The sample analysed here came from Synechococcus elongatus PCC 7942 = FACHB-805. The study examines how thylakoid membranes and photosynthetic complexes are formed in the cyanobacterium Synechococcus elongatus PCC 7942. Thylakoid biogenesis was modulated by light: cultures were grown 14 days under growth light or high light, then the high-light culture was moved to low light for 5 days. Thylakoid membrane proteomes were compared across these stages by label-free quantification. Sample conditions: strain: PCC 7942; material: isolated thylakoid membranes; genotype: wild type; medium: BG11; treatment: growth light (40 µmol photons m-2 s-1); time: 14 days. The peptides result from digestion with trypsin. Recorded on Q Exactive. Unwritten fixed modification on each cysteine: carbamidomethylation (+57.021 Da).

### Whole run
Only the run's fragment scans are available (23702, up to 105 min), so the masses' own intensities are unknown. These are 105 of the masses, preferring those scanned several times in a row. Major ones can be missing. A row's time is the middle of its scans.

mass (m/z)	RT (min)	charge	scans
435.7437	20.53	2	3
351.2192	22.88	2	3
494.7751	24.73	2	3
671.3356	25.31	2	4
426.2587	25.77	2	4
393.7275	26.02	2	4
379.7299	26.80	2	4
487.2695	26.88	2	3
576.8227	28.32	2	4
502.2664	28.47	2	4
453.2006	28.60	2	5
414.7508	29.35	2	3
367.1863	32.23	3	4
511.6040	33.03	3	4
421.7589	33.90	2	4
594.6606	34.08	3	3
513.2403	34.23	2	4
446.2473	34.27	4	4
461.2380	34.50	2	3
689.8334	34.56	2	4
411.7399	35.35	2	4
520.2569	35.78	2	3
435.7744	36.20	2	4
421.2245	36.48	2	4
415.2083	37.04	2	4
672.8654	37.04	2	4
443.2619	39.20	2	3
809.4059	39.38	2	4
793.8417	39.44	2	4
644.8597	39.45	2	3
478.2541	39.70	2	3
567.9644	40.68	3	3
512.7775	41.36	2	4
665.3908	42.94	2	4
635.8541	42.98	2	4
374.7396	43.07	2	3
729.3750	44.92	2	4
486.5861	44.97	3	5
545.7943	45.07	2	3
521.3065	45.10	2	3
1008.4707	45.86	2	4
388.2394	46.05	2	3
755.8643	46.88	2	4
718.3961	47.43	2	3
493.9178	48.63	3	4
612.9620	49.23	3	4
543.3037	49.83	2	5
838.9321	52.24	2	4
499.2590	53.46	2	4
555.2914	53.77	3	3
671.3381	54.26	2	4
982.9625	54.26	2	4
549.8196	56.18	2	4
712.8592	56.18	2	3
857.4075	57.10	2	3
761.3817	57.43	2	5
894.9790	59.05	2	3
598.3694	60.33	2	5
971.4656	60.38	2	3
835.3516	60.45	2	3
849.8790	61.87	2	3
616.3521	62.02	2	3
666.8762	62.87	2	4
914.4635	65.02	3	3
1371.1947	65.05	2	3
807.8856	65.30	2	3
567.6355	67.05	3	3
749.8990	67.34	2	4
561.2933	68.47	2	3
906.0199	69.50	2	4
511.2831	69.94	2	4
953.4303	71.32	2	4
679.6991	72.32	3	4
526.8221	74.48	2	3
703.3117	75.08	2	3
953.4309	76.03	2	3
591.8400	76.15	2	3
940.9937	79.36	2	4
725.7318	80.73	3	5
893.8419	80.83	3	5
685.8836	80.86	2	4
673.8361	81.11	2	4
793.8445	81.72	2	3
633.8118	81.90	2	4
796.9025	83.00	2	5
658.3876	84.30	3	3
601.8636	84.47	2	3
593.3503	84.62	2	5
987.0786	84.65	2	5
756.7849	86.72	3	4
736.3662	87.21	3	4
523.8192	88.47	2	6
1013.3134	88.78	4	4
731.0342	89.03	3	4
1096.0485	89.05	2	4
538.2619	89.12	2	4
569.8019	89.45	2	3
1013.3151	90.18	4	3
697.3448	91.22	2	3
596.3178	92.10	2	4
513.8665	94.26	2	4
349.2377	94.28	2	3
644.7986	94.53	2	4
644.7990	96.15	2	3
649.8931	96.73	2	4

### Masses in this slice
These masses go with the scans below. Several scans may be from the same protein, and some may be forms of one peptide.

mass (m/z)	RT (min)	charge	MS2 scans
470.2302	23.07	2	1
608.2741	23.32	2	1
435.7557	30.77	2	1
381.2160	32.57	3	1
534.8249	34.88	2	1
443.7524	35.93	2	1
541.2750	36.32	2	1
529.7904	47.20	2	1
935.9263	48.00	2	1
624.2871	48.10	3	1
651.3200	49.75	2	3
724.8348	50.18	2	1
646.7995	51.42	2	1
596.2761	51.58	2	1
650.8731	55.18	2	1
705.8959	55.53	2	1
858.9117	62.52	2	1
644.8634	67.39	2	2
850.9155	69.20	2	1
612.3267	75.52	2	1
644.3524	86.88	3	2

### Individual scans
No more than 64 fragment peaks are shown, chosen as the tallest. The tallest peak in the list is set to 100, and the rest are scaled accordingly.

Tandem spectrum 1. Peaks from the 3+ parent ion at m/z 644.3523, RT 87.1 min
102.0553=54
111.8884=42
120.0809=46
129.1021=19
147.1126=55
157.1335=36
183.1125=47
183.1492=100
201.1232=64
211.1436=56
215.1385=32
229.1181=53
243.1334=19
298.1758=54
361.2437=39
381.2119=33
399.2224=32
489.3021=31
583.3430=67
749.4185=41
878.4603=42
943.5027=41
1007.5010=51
Fragment matches: 147.1126: y1, 361.2437: y3, 489.3021: y4, 749.4185: y6, 878.4603: y7, 1007.5010: y8, 229.1181: b2, 129.1021: y1-18, 943.5027: y8-64, 201.1232: a2, 298.1758: a3, 183.1492: internal-PI-28, 211.1436: internal-PI, 215.1385: internal-TL, 243.1334: internal-IE, 399.2224: internal-PIST, 583.3430: internal-PISTLA, 102.0553: E immonium
Putative IDs:
#1 LDPISTLAIEELM[+15.9949]QTLK 0.90
From: Phosphate import ATP-binding protein PstB (pstB, Q31KE8)

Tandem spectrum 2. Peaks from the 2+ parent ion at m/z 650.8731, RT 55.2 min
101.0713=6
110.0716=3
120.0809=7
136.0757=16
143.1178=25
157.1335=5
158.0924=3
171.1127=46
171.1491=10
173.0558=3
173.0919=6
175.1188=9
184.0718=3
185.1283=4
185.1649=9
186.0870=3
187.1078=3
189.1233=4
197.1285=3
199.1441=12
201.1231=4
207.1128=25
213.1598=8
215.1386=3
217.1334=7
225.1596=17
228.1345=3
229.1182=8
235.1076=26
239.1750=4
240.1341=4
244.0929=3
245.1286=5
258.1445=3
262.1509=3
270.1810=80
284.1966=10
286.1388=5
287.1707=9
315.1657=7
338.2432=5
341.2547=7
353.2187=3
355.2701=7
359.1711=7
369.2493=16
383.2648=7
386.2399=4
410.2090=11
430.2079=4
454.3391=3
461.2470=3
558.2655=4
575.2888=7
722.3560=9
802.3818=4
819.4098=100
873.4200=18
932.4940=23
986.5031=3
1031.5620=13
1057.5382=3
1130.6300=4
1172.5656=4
Fragment matches: 175.1188: y1, 262.1509: y2, 461.2470: y4, 575.2888: y5, 722.3560: y6, 819.4098: y7, 410.2090: y7(2+), 932.4940: y8, 1031.5620: y9, 1130.6300: y10, 171.1127: b2, 270.1810: b3, 369.2493: b4, 158.0924: y1-17, 558.2655: y5-17, 802.3818: y7-17, 143.1178: a2, 341.2547: a4, 171.1491: internal-VV-28, 185.1649: internal-IV-28, 186.0870: internal-NA, 199.1441: internal-VV, 213.1598: internal-IV, 217.1334: internal-PF-28, 245.1286: internal-PF, 359.1711: internal-PFN, 430.2079: internal-PFNA, 101.0713: Q immonium, 120.0809: F immonium
Putative IDs:
#1 GIVVLPFNAQSR 0.99
From: NfeD-like C-terminal domain-containing protein (Synpcc7942_2500, Q31K89)

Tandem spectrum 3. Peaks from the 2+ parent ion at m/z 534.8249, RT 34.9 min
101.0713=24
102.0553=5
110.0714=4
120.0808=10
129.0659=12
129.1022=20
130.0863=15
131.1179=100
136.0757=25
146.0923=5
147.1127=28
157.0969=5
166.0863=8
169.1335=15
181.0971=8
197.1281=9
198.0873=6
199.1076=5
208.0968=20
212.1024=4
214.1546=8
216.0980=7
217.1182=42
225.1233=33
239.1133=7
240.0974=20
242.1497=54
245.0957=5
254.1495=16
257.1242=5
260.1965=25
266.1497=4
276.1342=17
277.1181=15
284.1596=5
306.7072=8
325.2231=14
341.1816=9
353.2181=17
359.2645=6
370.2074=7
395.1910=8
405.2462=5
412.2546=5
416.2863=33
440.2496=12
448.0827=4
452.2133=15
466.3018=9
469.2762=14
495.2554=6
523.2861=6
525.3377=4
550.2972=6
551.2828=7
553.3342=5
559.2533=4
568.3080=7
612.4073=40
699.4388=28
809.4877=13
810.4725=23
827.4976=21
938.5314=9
Fragment matches: 147.1127: y1, 260.1965: y2, 359.2645: y3, 416.2863: y4, 612.4073: y6, 306.7072: y6(2+), 699.4388: y7, 827.4976: y8, 242.1497: b2, 370.2074: b3, 129.1022: y1-18, 130.0863: y1-17, 809.4877: y8-18, 810.4725: y8-17, 405.2462: y8-18(2+), 938.5314: y9-17, 469.2762: y9-18(2+), 225.1233: b2-17, 214.1546: a2, 254.1495: internal-PVG, 266.1497: internal-SPV-18, 284.1596: internal-SPV, 341.1816: internal-SPVG, 353.2181: internal-PVGV, 466.3018: internal-PVGVI, 101.0713: Q immonium
Putative IDs:
#1 LQQSPVGVIK 0.99
From: Cytochrome b6-f complex subunit PetP (Synpcc7942_2086, Q31LF3)

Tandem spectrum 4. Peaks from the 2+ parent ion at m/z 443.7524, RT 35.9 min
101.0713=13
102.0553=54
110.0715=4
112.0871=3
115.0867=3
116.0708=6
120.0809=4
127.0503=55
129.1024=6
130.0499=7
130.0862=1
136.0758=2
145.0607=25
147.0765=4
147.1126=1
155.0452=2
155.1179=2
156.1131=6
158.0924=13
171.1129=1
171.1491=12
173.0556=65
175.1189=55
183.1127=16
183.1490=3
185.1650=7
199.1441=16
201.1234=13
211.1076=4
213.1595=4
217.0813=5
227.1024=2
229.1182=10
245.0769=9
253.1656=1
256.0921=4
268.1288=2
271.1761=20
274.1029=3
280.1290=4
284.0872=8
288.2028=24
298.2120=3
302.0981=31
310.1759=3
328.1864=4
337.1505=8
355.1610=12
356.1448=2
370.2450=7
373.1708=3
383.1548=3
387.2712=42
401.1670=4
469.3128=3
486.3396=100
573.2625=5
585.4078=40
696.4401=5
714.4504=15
Fragment matches: 175.1189: y1, 288.2028: y2, 387.2712: y3, 486.3396: y4, 585.4078: y5, 714.4504: y6, 173.0556: b2, 302.0981: b3, 401.1670: b4, 158.0924: y1-17, 271.1761: y2-17, 370.2450: y3-17, 469.3128: y4-17, 696.4401: y6-18, 155.0452: b2-18, 284.0872: b3-18, 383.1548: b4-18, 145.0607: a2, 274.1029: a3, 373.1708: a4, 171.1491: internal-VV-28, 185.1650: internal-VL-28, 199.1441: internal-VV, 201.1234: internal-EV-28, 211.1076: internal-EV-18, 213.1595: internal-VL, 217.0813: internal-DE-28, 229.1182: internal-EV, 245.0769: internal-DE, 298.2120: internal-VVV, 310.1759: internal-EVV-18, 328.1864: internal-EVV, 102.0553: E immonium, 112.0871: R-17 immonium
Putative IDs:
#1 GDEVVVLR 0.99
From: NfeD-like C-terminal domain-containing protein (Synpcc7942_2500, Q31K89)

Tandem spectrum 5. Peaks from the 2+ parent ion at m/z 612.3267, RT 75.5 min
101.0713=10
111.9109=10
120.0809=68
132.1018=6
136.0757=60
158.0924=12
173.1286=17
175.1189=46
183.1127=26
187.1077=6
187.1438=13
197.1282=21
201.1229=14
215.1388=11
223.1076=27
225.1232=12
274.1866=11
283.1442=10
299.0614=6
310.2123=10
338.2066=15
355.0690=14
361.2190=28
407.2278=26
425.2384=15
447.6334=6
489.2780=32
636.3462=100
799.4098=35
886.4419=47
Fragment matches: 175.1189: y1, 274.1866: y2, 361.2190: y3, 489.2780: y4, 636.3462: y5, 799.4098: y6, 886.4419: y7, 225.1232: b2, 338.2066: b3, 425.2384: b4, 158.0924: y1-17, 407.2278: b4-18, 197.1282: a2, 310.2123: a3, 173.1286: internal-LS-28, 183.1127: internal-LS-18, 187.1077: internal-SV, 201.1229: internal-LS, 101.0713: Q immonium, 120.0809: F immonium, 136.0757: Y immonium
Putative IDs:
#1 [-17.0265]-QLLSYFQSVR 0.99
From: Polysaccharide pyruvyl transferase domain-containing protein (Synpcc7942_1529, Q31N10)

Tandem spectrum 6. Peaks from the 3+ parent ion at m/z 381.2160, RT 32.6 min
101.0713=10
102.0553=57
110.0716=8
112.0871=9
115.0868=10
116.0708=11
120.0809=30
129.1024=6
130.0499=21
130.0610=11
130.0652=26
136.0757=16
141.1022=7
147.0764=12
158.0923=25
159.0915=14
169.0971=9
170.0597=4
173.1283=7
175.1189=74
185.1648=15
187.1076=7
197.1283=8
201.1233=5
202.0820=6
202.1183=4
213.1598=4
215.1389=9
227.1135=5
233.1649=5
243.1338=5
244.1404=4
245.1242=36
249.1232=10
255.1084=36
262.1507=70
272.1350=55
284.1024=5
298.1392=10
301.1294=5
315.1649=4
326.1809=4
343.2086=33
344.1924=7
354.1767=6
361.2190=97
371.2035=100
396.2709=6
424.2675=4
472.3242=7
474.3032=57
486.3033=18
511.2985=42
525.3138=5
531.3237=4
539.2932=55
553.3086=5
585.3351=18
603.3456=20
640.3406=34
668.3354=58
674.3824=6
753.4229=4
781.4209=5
Fragment matches: 175.1189: y1, 262.1507: y2, 361.2190: y3, 474.3032: y4, 603.3456: y5, 674.3824: y6, 272.1350: b2, 371.2035: b3, 539.2932: b5, 668.3354: b6, 781.4209: b7, 158.0923: y1-17, 245.1242: y2-17, 344.1924: y3-17, 585.3351: y5-18, 753.4229: y7-18, 255.1084: b2-17, 354.1767: b3-17, 244.1404: a2, 343.2086: a3, 511.2985: a5, 640.3406: a6, 141.1022: internal-PA-28, 169.0971: internal-PA, 185.1648: internal-LV-28, 187.1076: internal-VS, 197.1283: internal-VP, 213.1598: internal-LV, 215.1389: internal-EL-28, 243.1338: internal-EL, 298.1392: internal-PAE, 424.2675: internal-RVPA, 102.0553: E immonium, 112.0871: R-17 immonium
Putative IDs:
#1 DRVPAELVSR 0.99
From: Cytochrome b6-f complex subunit PetP (Synpcc7942_2086, Q31LF3)

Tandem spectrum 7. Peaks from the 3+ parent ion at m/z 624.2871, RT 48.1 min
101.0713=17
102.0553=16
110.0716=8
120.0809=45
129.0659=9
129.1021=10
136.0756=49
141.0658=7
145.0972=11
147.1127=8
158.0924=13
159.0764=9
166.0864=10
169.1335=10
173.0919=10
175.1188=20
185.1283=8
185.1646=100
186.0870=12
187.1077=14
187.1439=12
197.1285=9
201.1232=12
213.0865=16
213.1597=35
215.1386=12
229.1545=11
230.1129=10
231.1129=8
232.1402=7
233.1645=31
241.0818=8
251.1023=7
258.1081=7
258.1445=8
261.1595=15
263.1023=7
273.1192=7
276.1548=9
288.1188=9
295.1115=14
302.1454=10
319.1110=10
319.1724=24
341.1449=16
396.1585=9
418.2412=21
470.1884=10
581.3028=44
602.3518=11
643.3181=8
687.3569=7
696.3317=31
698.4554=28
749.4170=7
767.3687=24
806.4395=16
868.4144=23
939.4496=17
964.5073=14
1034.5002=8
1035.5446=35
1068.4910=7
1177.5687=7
Fragment matches: 175.1188: y1, 232.1402: y2, 319.1724: y3, 418.2412: y4, 581.3028: y5, 696.3317: y6, 767.3687: y7, 868.4144: y8, 939.4496: y9, 1068.4910: y10, 261.1595: b2, 158.0924: y1-17, 302.1454: y3-17, 233.1645: a2, 288.1188: internal-TAD, 341.1449: internal-PDQ, 470.1884: internal-PDQE, 101.0713: Q immonium, 102.0553: E immonium, 120.0809: F immonium, 136.0756: Y immonium
Putative IDs:
#1 IFDSPDQEATADYVSGR 0.99
From: Phosphate import ATP-binding protein PstB (pstB, Q31KE8)

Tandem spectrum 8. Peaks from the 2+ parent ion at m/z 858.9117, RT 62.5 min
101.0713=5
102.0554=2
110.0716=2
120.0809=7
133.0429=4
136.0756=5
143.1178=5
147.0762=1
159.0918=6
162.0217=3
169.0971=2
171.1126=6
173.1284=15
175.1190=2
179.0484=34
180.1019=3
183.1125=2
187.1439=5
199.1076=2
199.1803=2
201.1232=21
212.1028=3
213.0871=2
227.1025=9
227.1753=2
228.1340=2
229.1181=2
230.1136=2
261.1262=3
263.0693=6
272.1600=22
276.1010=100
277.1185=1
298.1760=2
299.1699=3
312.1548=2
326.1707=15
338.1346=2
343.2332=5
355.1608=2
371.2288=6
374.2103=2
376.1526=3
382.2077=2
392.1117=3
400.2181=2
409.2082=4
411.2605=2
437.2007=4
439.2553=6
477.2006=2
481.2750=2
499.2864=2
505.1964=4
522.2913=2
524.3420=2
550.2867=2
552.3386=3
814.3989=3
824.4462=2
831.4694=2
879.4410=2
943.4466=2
Fragment matches: 179.0484: y1, 276.1010: y2, 201.1232: b2, 272.1600: b3, 371.2288: b4, 499.2864: b5, 824.4462: b8, 183.1125: b2-18, 481.2750: b5-18, 173.1284: a2, 343.2332: a4, 143.1178: internal-VA-28, 171.1126: internal-VA, 199.1076: internal-PE-28, 199.1803: internal-IL-28, 227.1025: internal-PE, 227.1753: internal-IL, 228.1340: internal-VQ, 229.1181: internal-EV, 261.1262: internal-LM[+15.9949], 263.0693: internal-M[+15.9949]D, 299.1699: internal-AVQ, 326.1707: internal-PEV, 355.1608: internal-QPE, 374.2103: internal-ILM[+15.9949], 376.1526: internal-LM[+15.9949]D, 392.1117: internal-M[+15.9949]DE, 439.2553: internal-PEVI, 505.1964: internal-LM[+15.9949]DE, 552.3386: internal-PEVIL, 101.0713: Q immonium, 102.0554: E immonium, 133.0429: C(cam) immonium
Putative IDs:
#1 TVAVQPEVILM[+15.9949]DEPC 0.99
From: Phosphate import ATP-binding protein PstB (pstB, Q31KE8)

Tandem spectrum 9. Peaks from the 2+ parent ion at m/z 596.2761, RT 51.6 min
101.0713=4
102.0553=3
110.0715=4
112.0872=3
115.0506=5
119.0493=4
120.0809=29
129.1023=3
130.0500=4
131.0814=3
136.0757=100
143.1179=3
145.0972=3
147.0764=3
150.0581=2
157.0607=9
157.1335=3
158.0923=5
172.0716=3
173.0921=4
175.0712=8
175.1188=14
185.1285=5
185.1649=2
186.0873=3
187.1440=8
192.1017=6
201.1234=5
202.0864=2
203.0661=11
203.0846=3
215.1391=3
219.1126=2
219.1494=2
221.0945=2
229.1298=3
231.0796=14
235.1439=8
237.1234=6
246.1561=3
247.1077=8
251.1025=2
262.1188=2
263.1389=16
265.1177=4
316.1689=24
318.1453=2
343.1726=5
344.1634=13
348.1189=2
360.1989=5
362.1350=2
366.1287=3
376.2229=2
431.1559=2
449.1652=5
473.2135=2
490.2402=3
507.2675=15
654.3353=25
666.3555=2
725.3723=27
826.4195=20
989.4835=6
Fragment matches: 175.1188: y1, 246.1561: y2, 360.1989: y3, 507.2675: y4, 654.3353: y5, 725.3723: y6, 826.4195: y7, 989.4835: y8, 203.0661: b2, 366.1287: b3, 158.0923: y1-17, 229.1298: y2-17, 343.1726: y3-17, 490.2402: y4-17, 348.1189: b3-18, 449.1652: b4-18, 175.0712: a2, 145.0972: internal-TA-28, 173.0921: internal-TA, 186.0873: internal-NA, 219.1126: internal-AF, 237.1234: internal-YT-28, 247.1077: internal-YT-18, 262.1188: internal-FN, 265.1177: internal-YT, 112.0872: R-17 immonium, 120.0809: F immonium, 136.0757: Y immonium
Putative IDs:
#1 SDYTAFFNAR 0.99
From: Phosphate import ATP-binding protein PstB (pstB, Q31KE8)

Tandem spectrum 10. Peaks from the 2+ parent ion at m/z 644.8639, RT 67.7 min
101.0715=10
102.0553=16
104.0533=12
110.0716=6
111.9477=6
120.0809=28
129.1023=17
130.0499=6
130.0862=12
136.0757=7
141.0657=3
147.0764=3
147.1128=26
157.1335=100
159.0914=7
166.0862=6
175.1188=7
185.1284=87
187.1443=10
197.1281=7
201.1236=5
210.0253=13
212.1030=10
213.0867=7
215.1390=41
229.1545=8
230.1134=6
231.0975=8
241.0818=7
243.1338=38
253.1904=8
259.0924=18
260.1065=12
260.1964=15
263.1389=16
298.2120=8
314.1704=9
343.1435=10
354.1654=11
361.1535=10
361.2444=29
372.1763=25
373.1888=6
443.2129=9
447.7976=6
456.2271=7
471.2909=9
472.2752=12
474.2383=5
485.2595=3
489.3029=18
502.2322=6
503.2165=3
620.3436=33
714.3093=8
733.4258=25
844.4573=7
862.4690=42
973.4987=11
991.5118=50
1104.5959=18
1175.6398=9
Relative to scan 1, the neutral mass is about 642.32 Da lighter. The peaks in common include scan 1's y1, y3 and y4.
Fragment matches: 147.1128: y1, 260.1964: y2, 361.2444: y3, 489.3029: y4, 620.3436: y5, 733.4258: y6, 862.4690: y7, 991.5118: y8, 1104.5959: y9, 1175.6398: y10, 185.1284: b2, 298.2120: b3, 129.1023: y1-18, 130.0862: y1-17, 471.2909: y4-18, 472.2752: y4-17, 844.4573: y7-18, 973.4987: y8-18, 157.1335: a2, 187.1443: internal-TL-28, 197.1281: internal-TL-18, 212.1030: internal-QT-18, 215.1390: internal-TL, 230.1134: internal-QT, 231.0975: internal-EE-28, 241.0818: internal-EE-18, 243.1338: internal-IE, 259.0924: internal-EE, 260.1065: internal-MQ, 314.1704: internal-AIE, 343.1435: internal-MQT-18, 354.1654: internal-IEE-18, 361.1535: internal-MQT, 372.1763: internal-IEE, 373.1888: internal-LMQ, 443.2129: internal-AIEE, 474.2383: internal-LMQT, 485.2595: internal-IEEL, 502.2322: internal-ELMQ, 503.2165: internal-EELM, 101.0715: Q immonium, 102.0553: E immonium, 104.0533: M immonium
Putative IDs:
#1 LAIEELMQTLK 0.99
From: Phosphate import ATP-binding protein PstB (pstB, Q31KE8)

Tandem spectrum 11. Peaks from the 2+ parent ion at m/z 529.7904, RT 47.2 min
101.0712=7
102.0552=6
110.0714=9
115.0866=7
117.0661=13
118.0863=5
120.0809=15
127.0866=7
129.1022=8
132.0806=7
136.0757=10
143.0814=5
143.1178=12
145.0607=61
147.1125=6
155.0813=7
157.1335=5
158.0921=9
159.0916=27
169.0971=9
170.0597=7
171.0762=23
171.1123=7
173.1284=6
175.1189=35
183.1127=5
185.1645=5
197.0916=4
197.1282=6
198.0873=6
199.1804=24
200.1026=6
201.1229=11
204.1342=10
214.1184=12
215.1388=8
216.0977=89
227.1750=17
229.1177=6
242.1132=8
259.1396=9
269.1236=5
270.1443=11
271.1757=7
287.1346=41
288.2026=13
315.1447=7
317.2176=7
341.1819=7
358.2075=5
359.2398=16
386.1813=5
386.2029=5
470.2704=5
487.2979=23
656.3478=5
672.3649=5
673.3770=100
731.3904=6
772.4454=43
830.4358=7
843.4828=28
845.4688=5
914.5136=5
Fragment matches: 175.1189: y1, 288.2026: y2, 359.2398: y3, 487.2979: y4, 673.3770: y5, 772.4454: y6, 843.4828: y7, 914.5136: y8, 145.0607: b2, 216.0977: b3, 287.1346: b4, 386.2029: b5, 158.0921: y1-17, 271.1757: y2-17, 470.2704: y4-17, 656.3478: y5-17, 198.0873: b3-18, 269.1236: b4-18, 117.0661: a2, 259.1396: a4, 358.2075: a5, 115.0866: internal-AA-28, 143.0814: internal-AA, 143.1178: internal-AV-28, 171.1123: internal-AV, 200.1026: internal-QA, 315.1447: internal-WQ, 386.1813: internal-WQA, 101.0712: Q immonium, 159.0916: W immonium
Putative IDs:
#1 SGAAVWQALR 0.99
From: Polysaccharide pyruvyl transferase domain-containing protein (Synpcc7942_1529, Q31N10)

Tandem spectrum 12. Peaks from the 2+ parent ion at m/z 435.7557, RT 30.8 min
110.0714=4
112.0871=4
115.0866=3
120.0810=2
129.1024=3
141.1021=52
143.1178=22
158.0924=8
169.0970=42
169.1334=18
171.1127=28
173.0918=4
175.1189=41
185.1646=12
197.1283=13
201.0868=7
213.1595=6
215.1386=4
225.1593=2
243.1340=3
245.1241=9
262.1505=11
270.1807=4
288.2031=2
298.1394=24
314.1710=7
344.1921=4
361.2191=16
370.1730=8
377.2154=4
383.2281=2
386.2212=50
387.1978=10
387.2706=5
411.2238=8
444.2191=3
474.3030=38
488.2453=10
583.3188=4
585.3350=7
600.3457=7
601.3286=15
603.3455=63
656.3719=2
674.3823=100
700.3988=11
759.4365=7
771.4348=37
Against scan 6, this peptide measures about 271.13 Da lighter. Shared peaks include that scan's y1, y2, y3, y4, y5 and y6.
Fragment matches: 175.1189: y1, 262.1505: y2, 361.2191: y3, 474.3030: y4, 603.3455: y5, 674.3823: y6, 771.4348: y7, 386.2212: y7(2+), 197.1283: b2, 158.0924: y1-17, 245.1241: y2-17, 344.1921: y3-17, 585.3350: y5-18, 656.3719: y6-18, 377.2154: y7-18(2+), 169.1334: a2, 141.1021: internal-PA-28, 169.0970: internal-PA, 173.0918: internal-AE-28, 185.1646: internal-LV-28, 201.0868: internal-AE, 213.1595: internal-LV, 215.1386: internal-EL-28, 243.1340: internal-EL, 298.1394: internal-PAE, 314.1710: internal-AEL, 411.2238: internal-PAEL, 112.0871: R-17 immonium
Putative IDs:
#1 VPAELVSR 0.99
From: Cytochrome b6-f complex subunit PetP (Synpcc7942_2086, Q31LF3)

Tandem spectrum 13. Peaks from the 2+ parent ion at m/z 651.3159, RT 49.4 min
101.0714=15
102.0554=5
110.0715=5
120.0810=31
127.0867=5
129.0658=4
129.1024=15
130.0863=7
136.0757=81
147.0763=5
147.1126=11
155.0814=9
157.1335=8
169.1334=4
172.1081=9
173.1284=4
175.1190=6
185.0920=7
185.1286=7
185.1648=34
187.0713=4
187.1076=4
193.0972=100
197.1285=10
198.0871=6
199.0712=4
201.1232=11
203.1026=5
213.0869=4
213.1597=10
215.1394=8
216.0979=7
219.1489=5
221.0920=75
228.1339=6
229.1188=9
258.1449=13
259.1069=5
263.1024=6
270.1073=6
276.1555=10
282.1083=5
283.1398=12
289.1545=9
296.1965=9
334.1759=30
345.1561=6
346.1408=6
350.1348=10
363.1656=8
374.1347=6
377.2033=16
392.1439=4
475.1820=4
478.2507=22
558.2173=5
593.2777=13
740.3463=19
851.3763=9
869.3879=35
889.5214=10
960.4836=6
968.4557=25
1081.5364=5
Fragment matches: 147.1126: y1, 276.1555: y2, 377.2033: y3, 478.2507: y4, 593.2777: y5, 740.3463: y6, 869.3879: y7, 968.4557: y8, 1081.5364: y9, 221.0920: b2, 334.1759: b3, 129.1024: y1-18, 130.0863: y1-17, 258.1449: y2-18, 851.3763: y7-18, 193.0972: a2, 185.0920: internal-TT-18, 185.1648: internal-LV-28, 201.1232: internal-VE-28, 203.1026: internal-TT, 213.1597: internal-LV, 229.1188: internal-VE, 263.1024: internal-FD, 374.1347: internal-EFD-18, 392.1439: internal-EFD, 102.0554: E immonium, 120.0810: F immonium, 136.0757: Y immonium
Putative IDs:
#1 GYLVEFDTTEK 0.99
From: Phosphate import ATP-binding protein PstB (pstB, Q31KE8)

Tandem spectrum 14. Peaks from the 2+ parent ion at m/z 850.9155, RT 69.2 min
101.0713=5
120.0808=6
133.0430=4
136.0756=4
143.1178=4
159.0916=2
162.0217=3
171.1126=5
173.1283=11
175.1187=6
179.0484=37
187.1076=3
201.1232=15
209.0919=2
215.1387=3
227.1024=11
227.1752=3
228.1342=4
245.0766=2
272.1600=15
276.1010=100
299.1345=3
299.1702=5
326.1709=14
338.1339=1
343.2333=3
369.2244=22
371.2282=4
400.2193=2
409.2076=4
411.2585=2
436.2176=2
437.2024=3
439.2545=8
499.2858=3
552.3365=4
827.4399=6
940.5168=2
Against scan 8, the neutral mass is about 15.99 Da lighter. Shared peaks include that scan's b2, b3, b4, b5, y1 and y2.
Fragment matches: 179.0484: y1, 276.1010: y2, 201.1232: b2, 272.1600: b3, 371.2282: b4, 499.2858: b5, 173.1283: a2, 343.2333: a4, 143.1178: internal-VA-28, 171.1126: internal-VA, 209.0919: internal-PE-18, 227.1024: internal-PE, 227.1752: internal-IL, 228.1342: internal-VQ, 245.0766: internal-DE, 299.1702: internal-AVQ, 326.1709: internal-PEV, 439.2545: internal-PEVI, 552.3365: internal-PEVIL, 101.0713: Q immonium, 133.0430: C(cam) immonium
Putative IDs:
#1 TVAVQPEVILMDEPC 0.80
From: Phosphate import ATP-binding protein PstB (pstB, Q31KE8), if the peptide is right

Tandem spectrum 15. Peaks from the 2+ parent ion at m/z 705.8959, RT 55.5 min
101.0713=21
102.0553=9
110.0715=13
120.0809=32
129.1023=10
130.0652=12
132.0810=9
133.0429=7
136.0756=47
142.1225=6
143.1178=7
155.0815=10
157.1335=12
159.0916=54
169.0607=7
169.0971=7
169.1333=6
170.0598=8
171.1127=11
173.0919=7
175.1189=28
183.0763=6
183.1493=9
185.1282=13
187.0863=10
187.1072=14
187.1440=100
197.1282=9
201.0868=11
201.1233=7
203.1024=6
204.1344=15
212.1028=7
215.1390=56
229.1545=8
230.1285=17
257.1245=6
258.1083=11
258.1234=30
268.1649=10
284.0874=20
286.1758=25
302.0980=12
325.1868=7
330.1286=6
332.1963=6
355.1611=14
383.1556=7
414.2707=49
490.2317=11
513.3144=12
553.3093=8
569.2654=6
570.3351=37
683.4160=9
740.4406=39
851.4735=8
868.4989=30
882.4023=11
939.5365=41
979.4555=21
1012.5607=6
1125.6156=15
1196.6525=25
Fragment matches: 175.1189: y1, 513.3144: y4, 570.3351: y5, 683.4160: y6, 740.4406: y7, 868.4989: y8, 939.5365: y9, 1125.6156: y10, 1196.6525: y11, 215.1390: b2, 286.1758: b3, 553.3093: y5-17, 851.4735: y8-17, 197.1282: b2-18, 268.1649: b3-18, 187.1440: a2, 143.1178: internal-GI-28, 155.0815: internal-GP, 157.1335: internal-IA-28, 171.1127: internal-GI, 185.1282: internal-IA, 230.1285: internal-AW-28, 257.1245: internal-AQG, 258.1234: internal-AW, 325.1868: internal-GIGP, 101.0713: Q immonium, 159.0916: W immonium
Putative IDs:
#1 TIAWAQGIGPLQR 0.99
From: Polysaccharide pyruvyl transferase domain-containing protein (Synpcc7942_1529, Q31N10)

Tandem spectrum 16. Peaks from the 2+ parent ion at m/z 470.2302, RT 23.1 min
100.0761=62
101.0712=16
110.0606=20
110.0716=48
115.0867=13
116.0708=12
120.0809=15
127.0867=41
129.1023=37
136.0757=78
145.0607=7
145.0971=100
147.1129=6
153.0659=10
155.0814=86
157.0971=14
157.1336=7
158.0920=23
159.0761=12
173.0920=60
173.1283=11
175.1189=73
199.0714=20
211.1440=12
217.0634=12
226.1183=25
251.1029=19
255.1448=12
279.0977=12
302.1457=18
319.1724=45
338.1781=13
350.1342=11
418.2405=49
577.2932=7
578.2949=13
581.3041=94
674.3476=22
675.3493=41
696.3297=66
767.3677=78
Compared with scan 7, the neutral mass is about 931.39 Da lighter. Recurring here: that scan's y1, y3, y4, y5, y6 and y7.
Fragment matches: 175.1189: y1, 319.1724: y3, 418.2405: y4, 581.3041: y5, 696.3297: y6, 767.3677: y7, 173.0920: b2, 158.0920: y1-17, 302.1457: y3-17, 155.0814: b2-18, 226.1183: b3-18, 145.0971: a2, 145.0607: internal-SG, 251.1029: internal-DY-28, 279.0977: internal-DY, 350.1342: internal-ADY, 136.0757: Y immonium
Putative IDs:
#1 ATADYVSGR 0.99
From: Phosphate import ATP-binding protein PstB (pstB, Q31KE8)

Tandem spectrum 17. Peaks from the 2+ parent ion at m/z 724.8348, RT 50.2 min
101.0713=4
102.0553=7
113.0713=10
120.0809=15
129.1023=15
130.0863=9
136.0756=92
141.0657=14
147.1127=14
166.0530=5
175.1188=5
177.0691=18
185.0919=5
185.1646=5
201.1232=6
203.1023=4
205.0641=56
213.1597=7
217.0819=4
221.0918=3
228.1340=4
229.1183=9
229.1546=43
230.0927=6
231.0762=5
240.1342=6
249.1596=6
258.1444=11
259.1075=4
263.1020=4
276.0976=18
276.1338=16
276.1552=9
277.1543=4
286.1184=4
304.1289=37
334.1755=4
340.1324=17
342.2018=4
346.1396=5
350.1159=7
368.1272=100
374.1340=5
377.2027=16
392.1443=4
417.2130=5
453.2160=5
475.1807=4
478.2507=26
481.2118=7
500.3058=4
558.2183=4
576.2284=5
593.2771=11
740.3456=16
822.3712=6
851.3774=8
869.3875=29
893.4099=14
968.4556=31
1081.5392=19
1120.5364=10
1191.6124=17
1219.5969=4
Against scan 13, this peptide measures about 147.04 Da heavier. The peaks in common include that scan's y2, y3, y4, y5, y6, y7, y8 and y9. Shifted by that mass: scan 13's b2 to 368.1272 (b3 here), b3 to 481.2118 (b4 here).
Fragment matches: 147.1127: y1, 276.1552: y2, 377.2027: y3, 478.2507: y4, 593.2771: y5, 740.3456: y6, 869.3875: y7, 968.4556: y8, 1081.5392: y9, 205.0641: b2, 368.1272: b3, 481.2118: b4, 129.1023: y1-18, 130.0863: y1-17, 258.1444: y2-18, 851.3774: y7-18, 141.0657: b2-64, 304.1289: b3-64, 350.1159: b3-18, 417.2130: b4-64, 177.0691: a2, 340.1324: a3, 453.2160: a4, 185.0919: internal-TT-18, 185.1646: internal-LV-28, 201.1232: internal-VE-28, 203.1023: internal-TT, 213.1597: internal-LV, 217.0819: internal-DT, 221.0918: internal-GY, 229.1183: internal-VE, 249.1596: internal-YL-28, 263.1020: internal-FD, 277.1543: internal-YL, 334.1755: internal-GYL, 342.2018: internal-LVE, 374.1340: internal-EFD-18, 392.1443: internal-EFD, 102.0553: E immonium, 120.0809: F immonium, 136.0756: Y immonium
Putative IDs:
#1 M[+15.9949]GYLVEFDTTEK 0.99
From: Phosphate import ATP-binding protein PstB (pstB, Q31KE8)

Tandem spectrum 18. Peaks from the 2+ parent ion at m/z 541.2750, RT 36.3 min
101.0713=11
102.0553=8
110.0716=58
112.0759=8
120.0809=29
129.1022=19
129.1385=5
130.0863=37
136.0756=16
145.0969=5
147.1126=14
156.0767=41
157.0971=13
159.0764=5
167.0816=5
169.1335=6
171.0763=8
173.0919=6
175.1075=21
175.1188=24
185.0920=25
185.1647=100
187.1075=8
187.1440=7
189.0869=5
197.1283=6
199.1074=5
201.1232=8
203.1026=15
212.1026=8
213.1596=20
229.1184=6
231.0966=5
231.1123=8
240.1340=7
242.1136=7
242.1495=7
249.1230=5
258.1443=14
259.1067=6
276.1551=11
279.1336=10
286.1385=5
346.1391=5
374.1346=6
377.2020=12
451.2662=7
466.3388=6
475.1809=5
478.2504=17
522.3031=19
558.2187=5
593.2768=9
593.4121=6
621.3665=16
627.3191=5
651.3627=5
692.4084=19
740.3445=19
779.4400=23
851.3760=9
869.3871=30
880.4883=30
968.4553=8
Compared with scan 13, this peptide measures about 220.08 Da lighter. The peaks in common include that scan's y1, y2, y3, y4, y5, y6, y7 and y8.
Fragment matches: 147.1126: y1, 276.1551: y2, 377.2020: y3, 478.2504: y4, 593.2768: y5, 740.3445: y6, 869.3871: y7, 968.4553: y8, 213.1596: b2, 129.1022: y1-18, 130.0863: y1-17, 258.1443: y2-18, 231.1123: y4-17(2+), 851.3760: y7-18, 185.1647: a2, 102.0553: E immonium, 120.0809: F immonium
Putative IDs:
#1 LVEFDTTEK 0.99
From: Phosphate import ATP-binding protein PstB (pstB, Q31KE8)

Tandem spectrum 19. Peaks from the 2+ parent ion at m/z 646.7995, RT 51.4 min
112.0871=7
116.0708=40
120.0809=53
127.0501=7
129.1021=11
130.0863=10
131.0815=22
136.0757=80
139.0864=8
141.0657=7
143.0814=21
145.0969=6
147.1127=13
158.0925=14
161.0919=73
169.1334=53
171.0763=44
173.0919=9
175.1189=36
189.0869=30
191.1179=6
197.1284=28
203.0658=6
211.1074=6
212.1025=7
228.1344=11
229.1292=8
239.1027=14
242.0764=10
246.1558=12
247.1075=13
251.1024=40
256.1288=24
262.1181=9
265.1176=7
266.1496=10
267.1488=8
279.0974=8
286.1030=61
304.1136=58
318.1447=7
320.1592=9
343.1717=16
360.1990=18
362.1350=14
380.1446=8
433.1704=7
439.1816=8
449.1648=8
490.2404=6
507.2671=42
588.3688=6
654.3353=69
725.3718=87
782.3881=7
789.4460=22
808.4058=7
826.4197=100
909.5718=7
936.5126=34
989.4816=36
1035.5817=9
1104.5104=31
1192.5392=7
Against scan 9, this peptide measures about 101.05 Da heavier. Recurring here: scan 9's y1, y2, y3, y4, y5, y6, y7 and y8. Shifted by that mass: scan 9's b2 to 304.1136 (b3 here).
Fragment matches: 175.1189: y1, 246.1558: y2, 360.1990: y3, 507.2671: y4, 654.3353: y5, 725.3718: y6, 826.4197: y7, 989.4816: y8, 1104.5104: y9, 189.0869: b2, 304.1136: b3, 158.0925: y1-17, 229.1292: y2-17, 343.1717: y3-17, 490.2404: y4-17, 808.4058: y7-18, 171.0763: b2-18, 286.1030: b3-18, 449.1648: b4-18, 161.0919: a2, 145.0969: internal-TA-28, 173.0919: internal-TA, 203.0658: internal-SD, 247.1075: internal-YT-18, 251.1024: internal-DY-28, 262.1181: internal-FN, 265.1176: internal-YT, 279.0974: internal-DY, 320.1592: internal-TAF, 362.1350: internal-DYT-18, 380.1446: internal-DYT, 112.0871: R-17 immonium, 120.0809: F immonium, 136.0757: Y immonium
Putative IDs:
#1 TSDYTAFFNAR 0.99
From: Phosphate import ATP-binding protein PstB (pstB, Q31KE8)

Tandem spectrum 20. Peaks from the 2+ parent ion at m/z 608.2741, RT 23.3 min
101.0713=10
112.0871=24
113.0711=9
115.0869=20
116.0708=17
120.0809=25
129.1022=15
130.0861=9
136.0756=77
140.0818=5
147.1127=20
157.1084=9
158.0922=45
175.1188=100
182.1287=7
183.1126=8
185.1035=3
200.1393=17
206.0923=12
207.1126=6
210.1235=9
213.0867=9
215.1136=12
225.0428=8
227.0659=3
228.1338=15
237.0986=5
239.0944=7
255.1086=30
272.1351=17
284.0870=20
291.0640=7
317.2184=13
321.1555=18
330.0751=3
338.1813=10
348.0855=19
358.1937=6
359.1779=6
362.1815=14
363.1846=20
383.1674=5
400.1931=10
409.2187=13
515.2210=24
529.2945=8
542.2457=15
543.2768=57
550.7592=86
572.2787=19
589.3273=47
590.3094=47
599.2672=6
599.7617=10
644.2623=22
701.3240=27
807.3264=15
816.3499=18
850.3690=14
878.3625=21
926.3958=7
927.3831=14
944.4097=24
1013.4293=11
Fragment matches: no ion series assigned
Putative IDs: no peptide assigned

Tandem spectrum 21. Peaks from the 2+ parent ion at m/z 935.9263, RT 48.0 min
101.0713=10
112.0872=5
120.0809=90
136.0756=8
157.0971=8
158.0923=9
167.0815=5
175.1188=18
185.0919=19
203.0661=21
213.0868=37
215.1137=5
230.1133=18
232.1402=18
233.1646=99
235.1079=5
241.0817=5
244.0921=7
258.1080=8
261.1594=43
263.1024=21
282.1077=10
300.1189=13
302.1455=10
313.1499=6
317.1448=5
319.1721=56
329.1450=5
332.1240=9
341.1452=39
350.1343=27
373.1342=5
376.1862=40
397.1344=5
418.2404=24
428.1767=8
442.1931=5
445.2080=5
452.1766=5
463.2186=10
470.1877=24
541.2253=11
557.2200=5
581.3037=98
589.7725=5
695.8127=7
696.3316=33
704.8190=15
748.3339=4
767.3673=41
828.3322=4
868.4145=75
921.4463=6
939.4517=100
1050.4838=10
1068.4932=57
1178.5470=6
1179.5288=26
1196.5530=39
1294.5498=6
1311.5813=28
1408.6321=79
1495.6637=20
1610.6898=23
Same neutral mass as scan 7, at another charge and at about the same time. The peaks in common include that scan's y3, y4, y5, y6, y7, y8, y9 and y10.
Fragment matches: 175.1188: y1, 232.1402: y2, 319.1721: y3, 418.2404: y4, 581.3037: y5, 696.3316: y6, 767.3673: y7, 868.4145: y8, 939.4517: y9, 1068.4932: y10, 1196.5530: y11, 1311.5813: y12, 1408.6321: y13, 704.8190: y13(2+), 1495.6637: y14, 748.3339: y14(2+), 1610.6898: y15, 261.1594: b2, 376.1862: b3, 463.2186: b4, 158.0923: y1-17, 215.1137: y2-17, 302.1455: y3-17, 921.4463: y9-18, 1050.4838: y10-18, 1178.5470: y11-18, 1179.5288: y11-17, 589.7725: y11-18(2+), 1294.5498: y12-17, 695.8127: y13-18(2+), 445.2080: b4-18, 233.1646: a2, 157.0971: internal-SP-28, 167.0815: internal-SP-18, 185.0919: internal-SP, 203.0661: internal-DS, 213.0868: internal-PD, 230.1133: internal-QE-28, 235.1079: internal-FD-28, 244.0921: internal-DQ, 258.1080: internal-QE, 263.1024: internal-FD, 282.1077: internal-DSP-18, 300.1189: internal-DSP, 329.1450: internal-QEA, 332.1240: internal-FDS-18, 341.1452: internal-PDQ, 350.1343: internal-FDS, 373.1342: internal-DQE, 428.1767: internal-SPDQ, 470.1877: internal-PDQE, 541.2253: internal-PDQEA, 101.0713: Q immonium, 112.0872: R-17 immonium, 120.0809: F immonium, 136.0756: Y immonium
Putative IDs:
#1 IFDSPDQEATADYVSGR 0.99
From: Phosphate import ATP-binding protein PstB (pstB, Q31KE8)

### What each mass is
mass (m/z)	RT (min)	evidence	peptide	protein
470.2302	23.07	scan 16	ATADYVSGR	pstB
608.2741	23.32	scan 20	not assigned	-
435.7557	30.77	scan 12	VPAELVSR	Cytochrome b6-f complex subunit PetP (Q31LF3)
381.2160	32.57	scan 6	DRVPAELVSR	Cytochrome b6-f complex subunit PetP (Q31LF3)
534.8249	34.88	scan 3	LQQSPVGVIK	Cytochrome b6-f complex subunit PetP (Q31LF3)
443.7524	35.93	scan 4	GDEVVVLR	NfeD-like C-terminal domain-containing protein (Q31K89)
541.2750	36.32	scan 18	LVEFDTTEK	pstB
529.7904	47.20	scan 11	SGAAVWQALR	Polysaccharide pyruvyl transferase domain-containing protein (Q31N10)
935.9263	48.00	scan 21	IFDSPDQEATADYVSGR	pstB
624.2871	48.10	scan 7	IFDSPDQEATADYVSGR	pstB
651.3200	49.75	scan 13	GYLVEFDTTEK	pstB
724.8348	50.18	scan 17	M[+15.9949]GYLVEFDTTEK	pstB
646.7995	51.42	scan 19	TSDYTAFFNAR	pstB
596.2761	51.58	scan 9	SDYTAFFNAR	pstB
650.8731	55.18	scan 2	GIVVLPFNAQSR	NfeD-like C-terminal domain-containing protein (Q31K89)
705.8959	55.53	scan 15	TIAWAQGIGPLQR	Polysaccharide pyruvyl transferase domain-containing protein (Q31N10)
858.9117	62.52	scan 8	TVAVQPEVILM[+15.9949]DEPC	pstB
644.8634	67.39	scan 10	LAIEELMQTLK	pstB
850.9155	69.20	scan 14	TVAVQPEVILMDEPC (uncertain)	pstB, if the peptide is right
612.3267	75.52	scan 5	[-17.0265]-QLLSYFQSVR	Polysaccharide pyruvyl transferase domain-containing protein (Q31N10)
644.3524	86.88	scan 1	LDPISTLAIEELM[+15.9949]QTLK	pstB

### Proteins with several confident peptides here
- Scans 1, 7, 8, 9, 10, 13, 16, 17, 18, 19 and 21: 10 peptides of Phosphate import ATP-binding protein PstB (pstB, Q31KE8). These scans cover residues 165-179, 182-198, 216-226 and 234-262 of its 264 residues. Scan 14 may belong here too.
- Scans 2 and 4: 2 peptides of NfeD-like C-terminal domain-containing protein (Synpcc7942_2500, Q31K89). These scans cover residues 143-154 and 181-188 of its 206 residues.
- Scans 3, 6 and 12: 3 peptides of Cytochrome b6-f complex subunit PetP (Synpcc7942_2086, Q31LF3). These scans cover residues 14-33 of its 66 residues.
- Scans 5, 11 and 15: 3 peptides of Polysaccharide pyruvyl transferase domain-containing protein (Synpcc7942_1529, Q31N10). These scans cover residues 56-65, 104-116 and 243-252 of its 339 residues.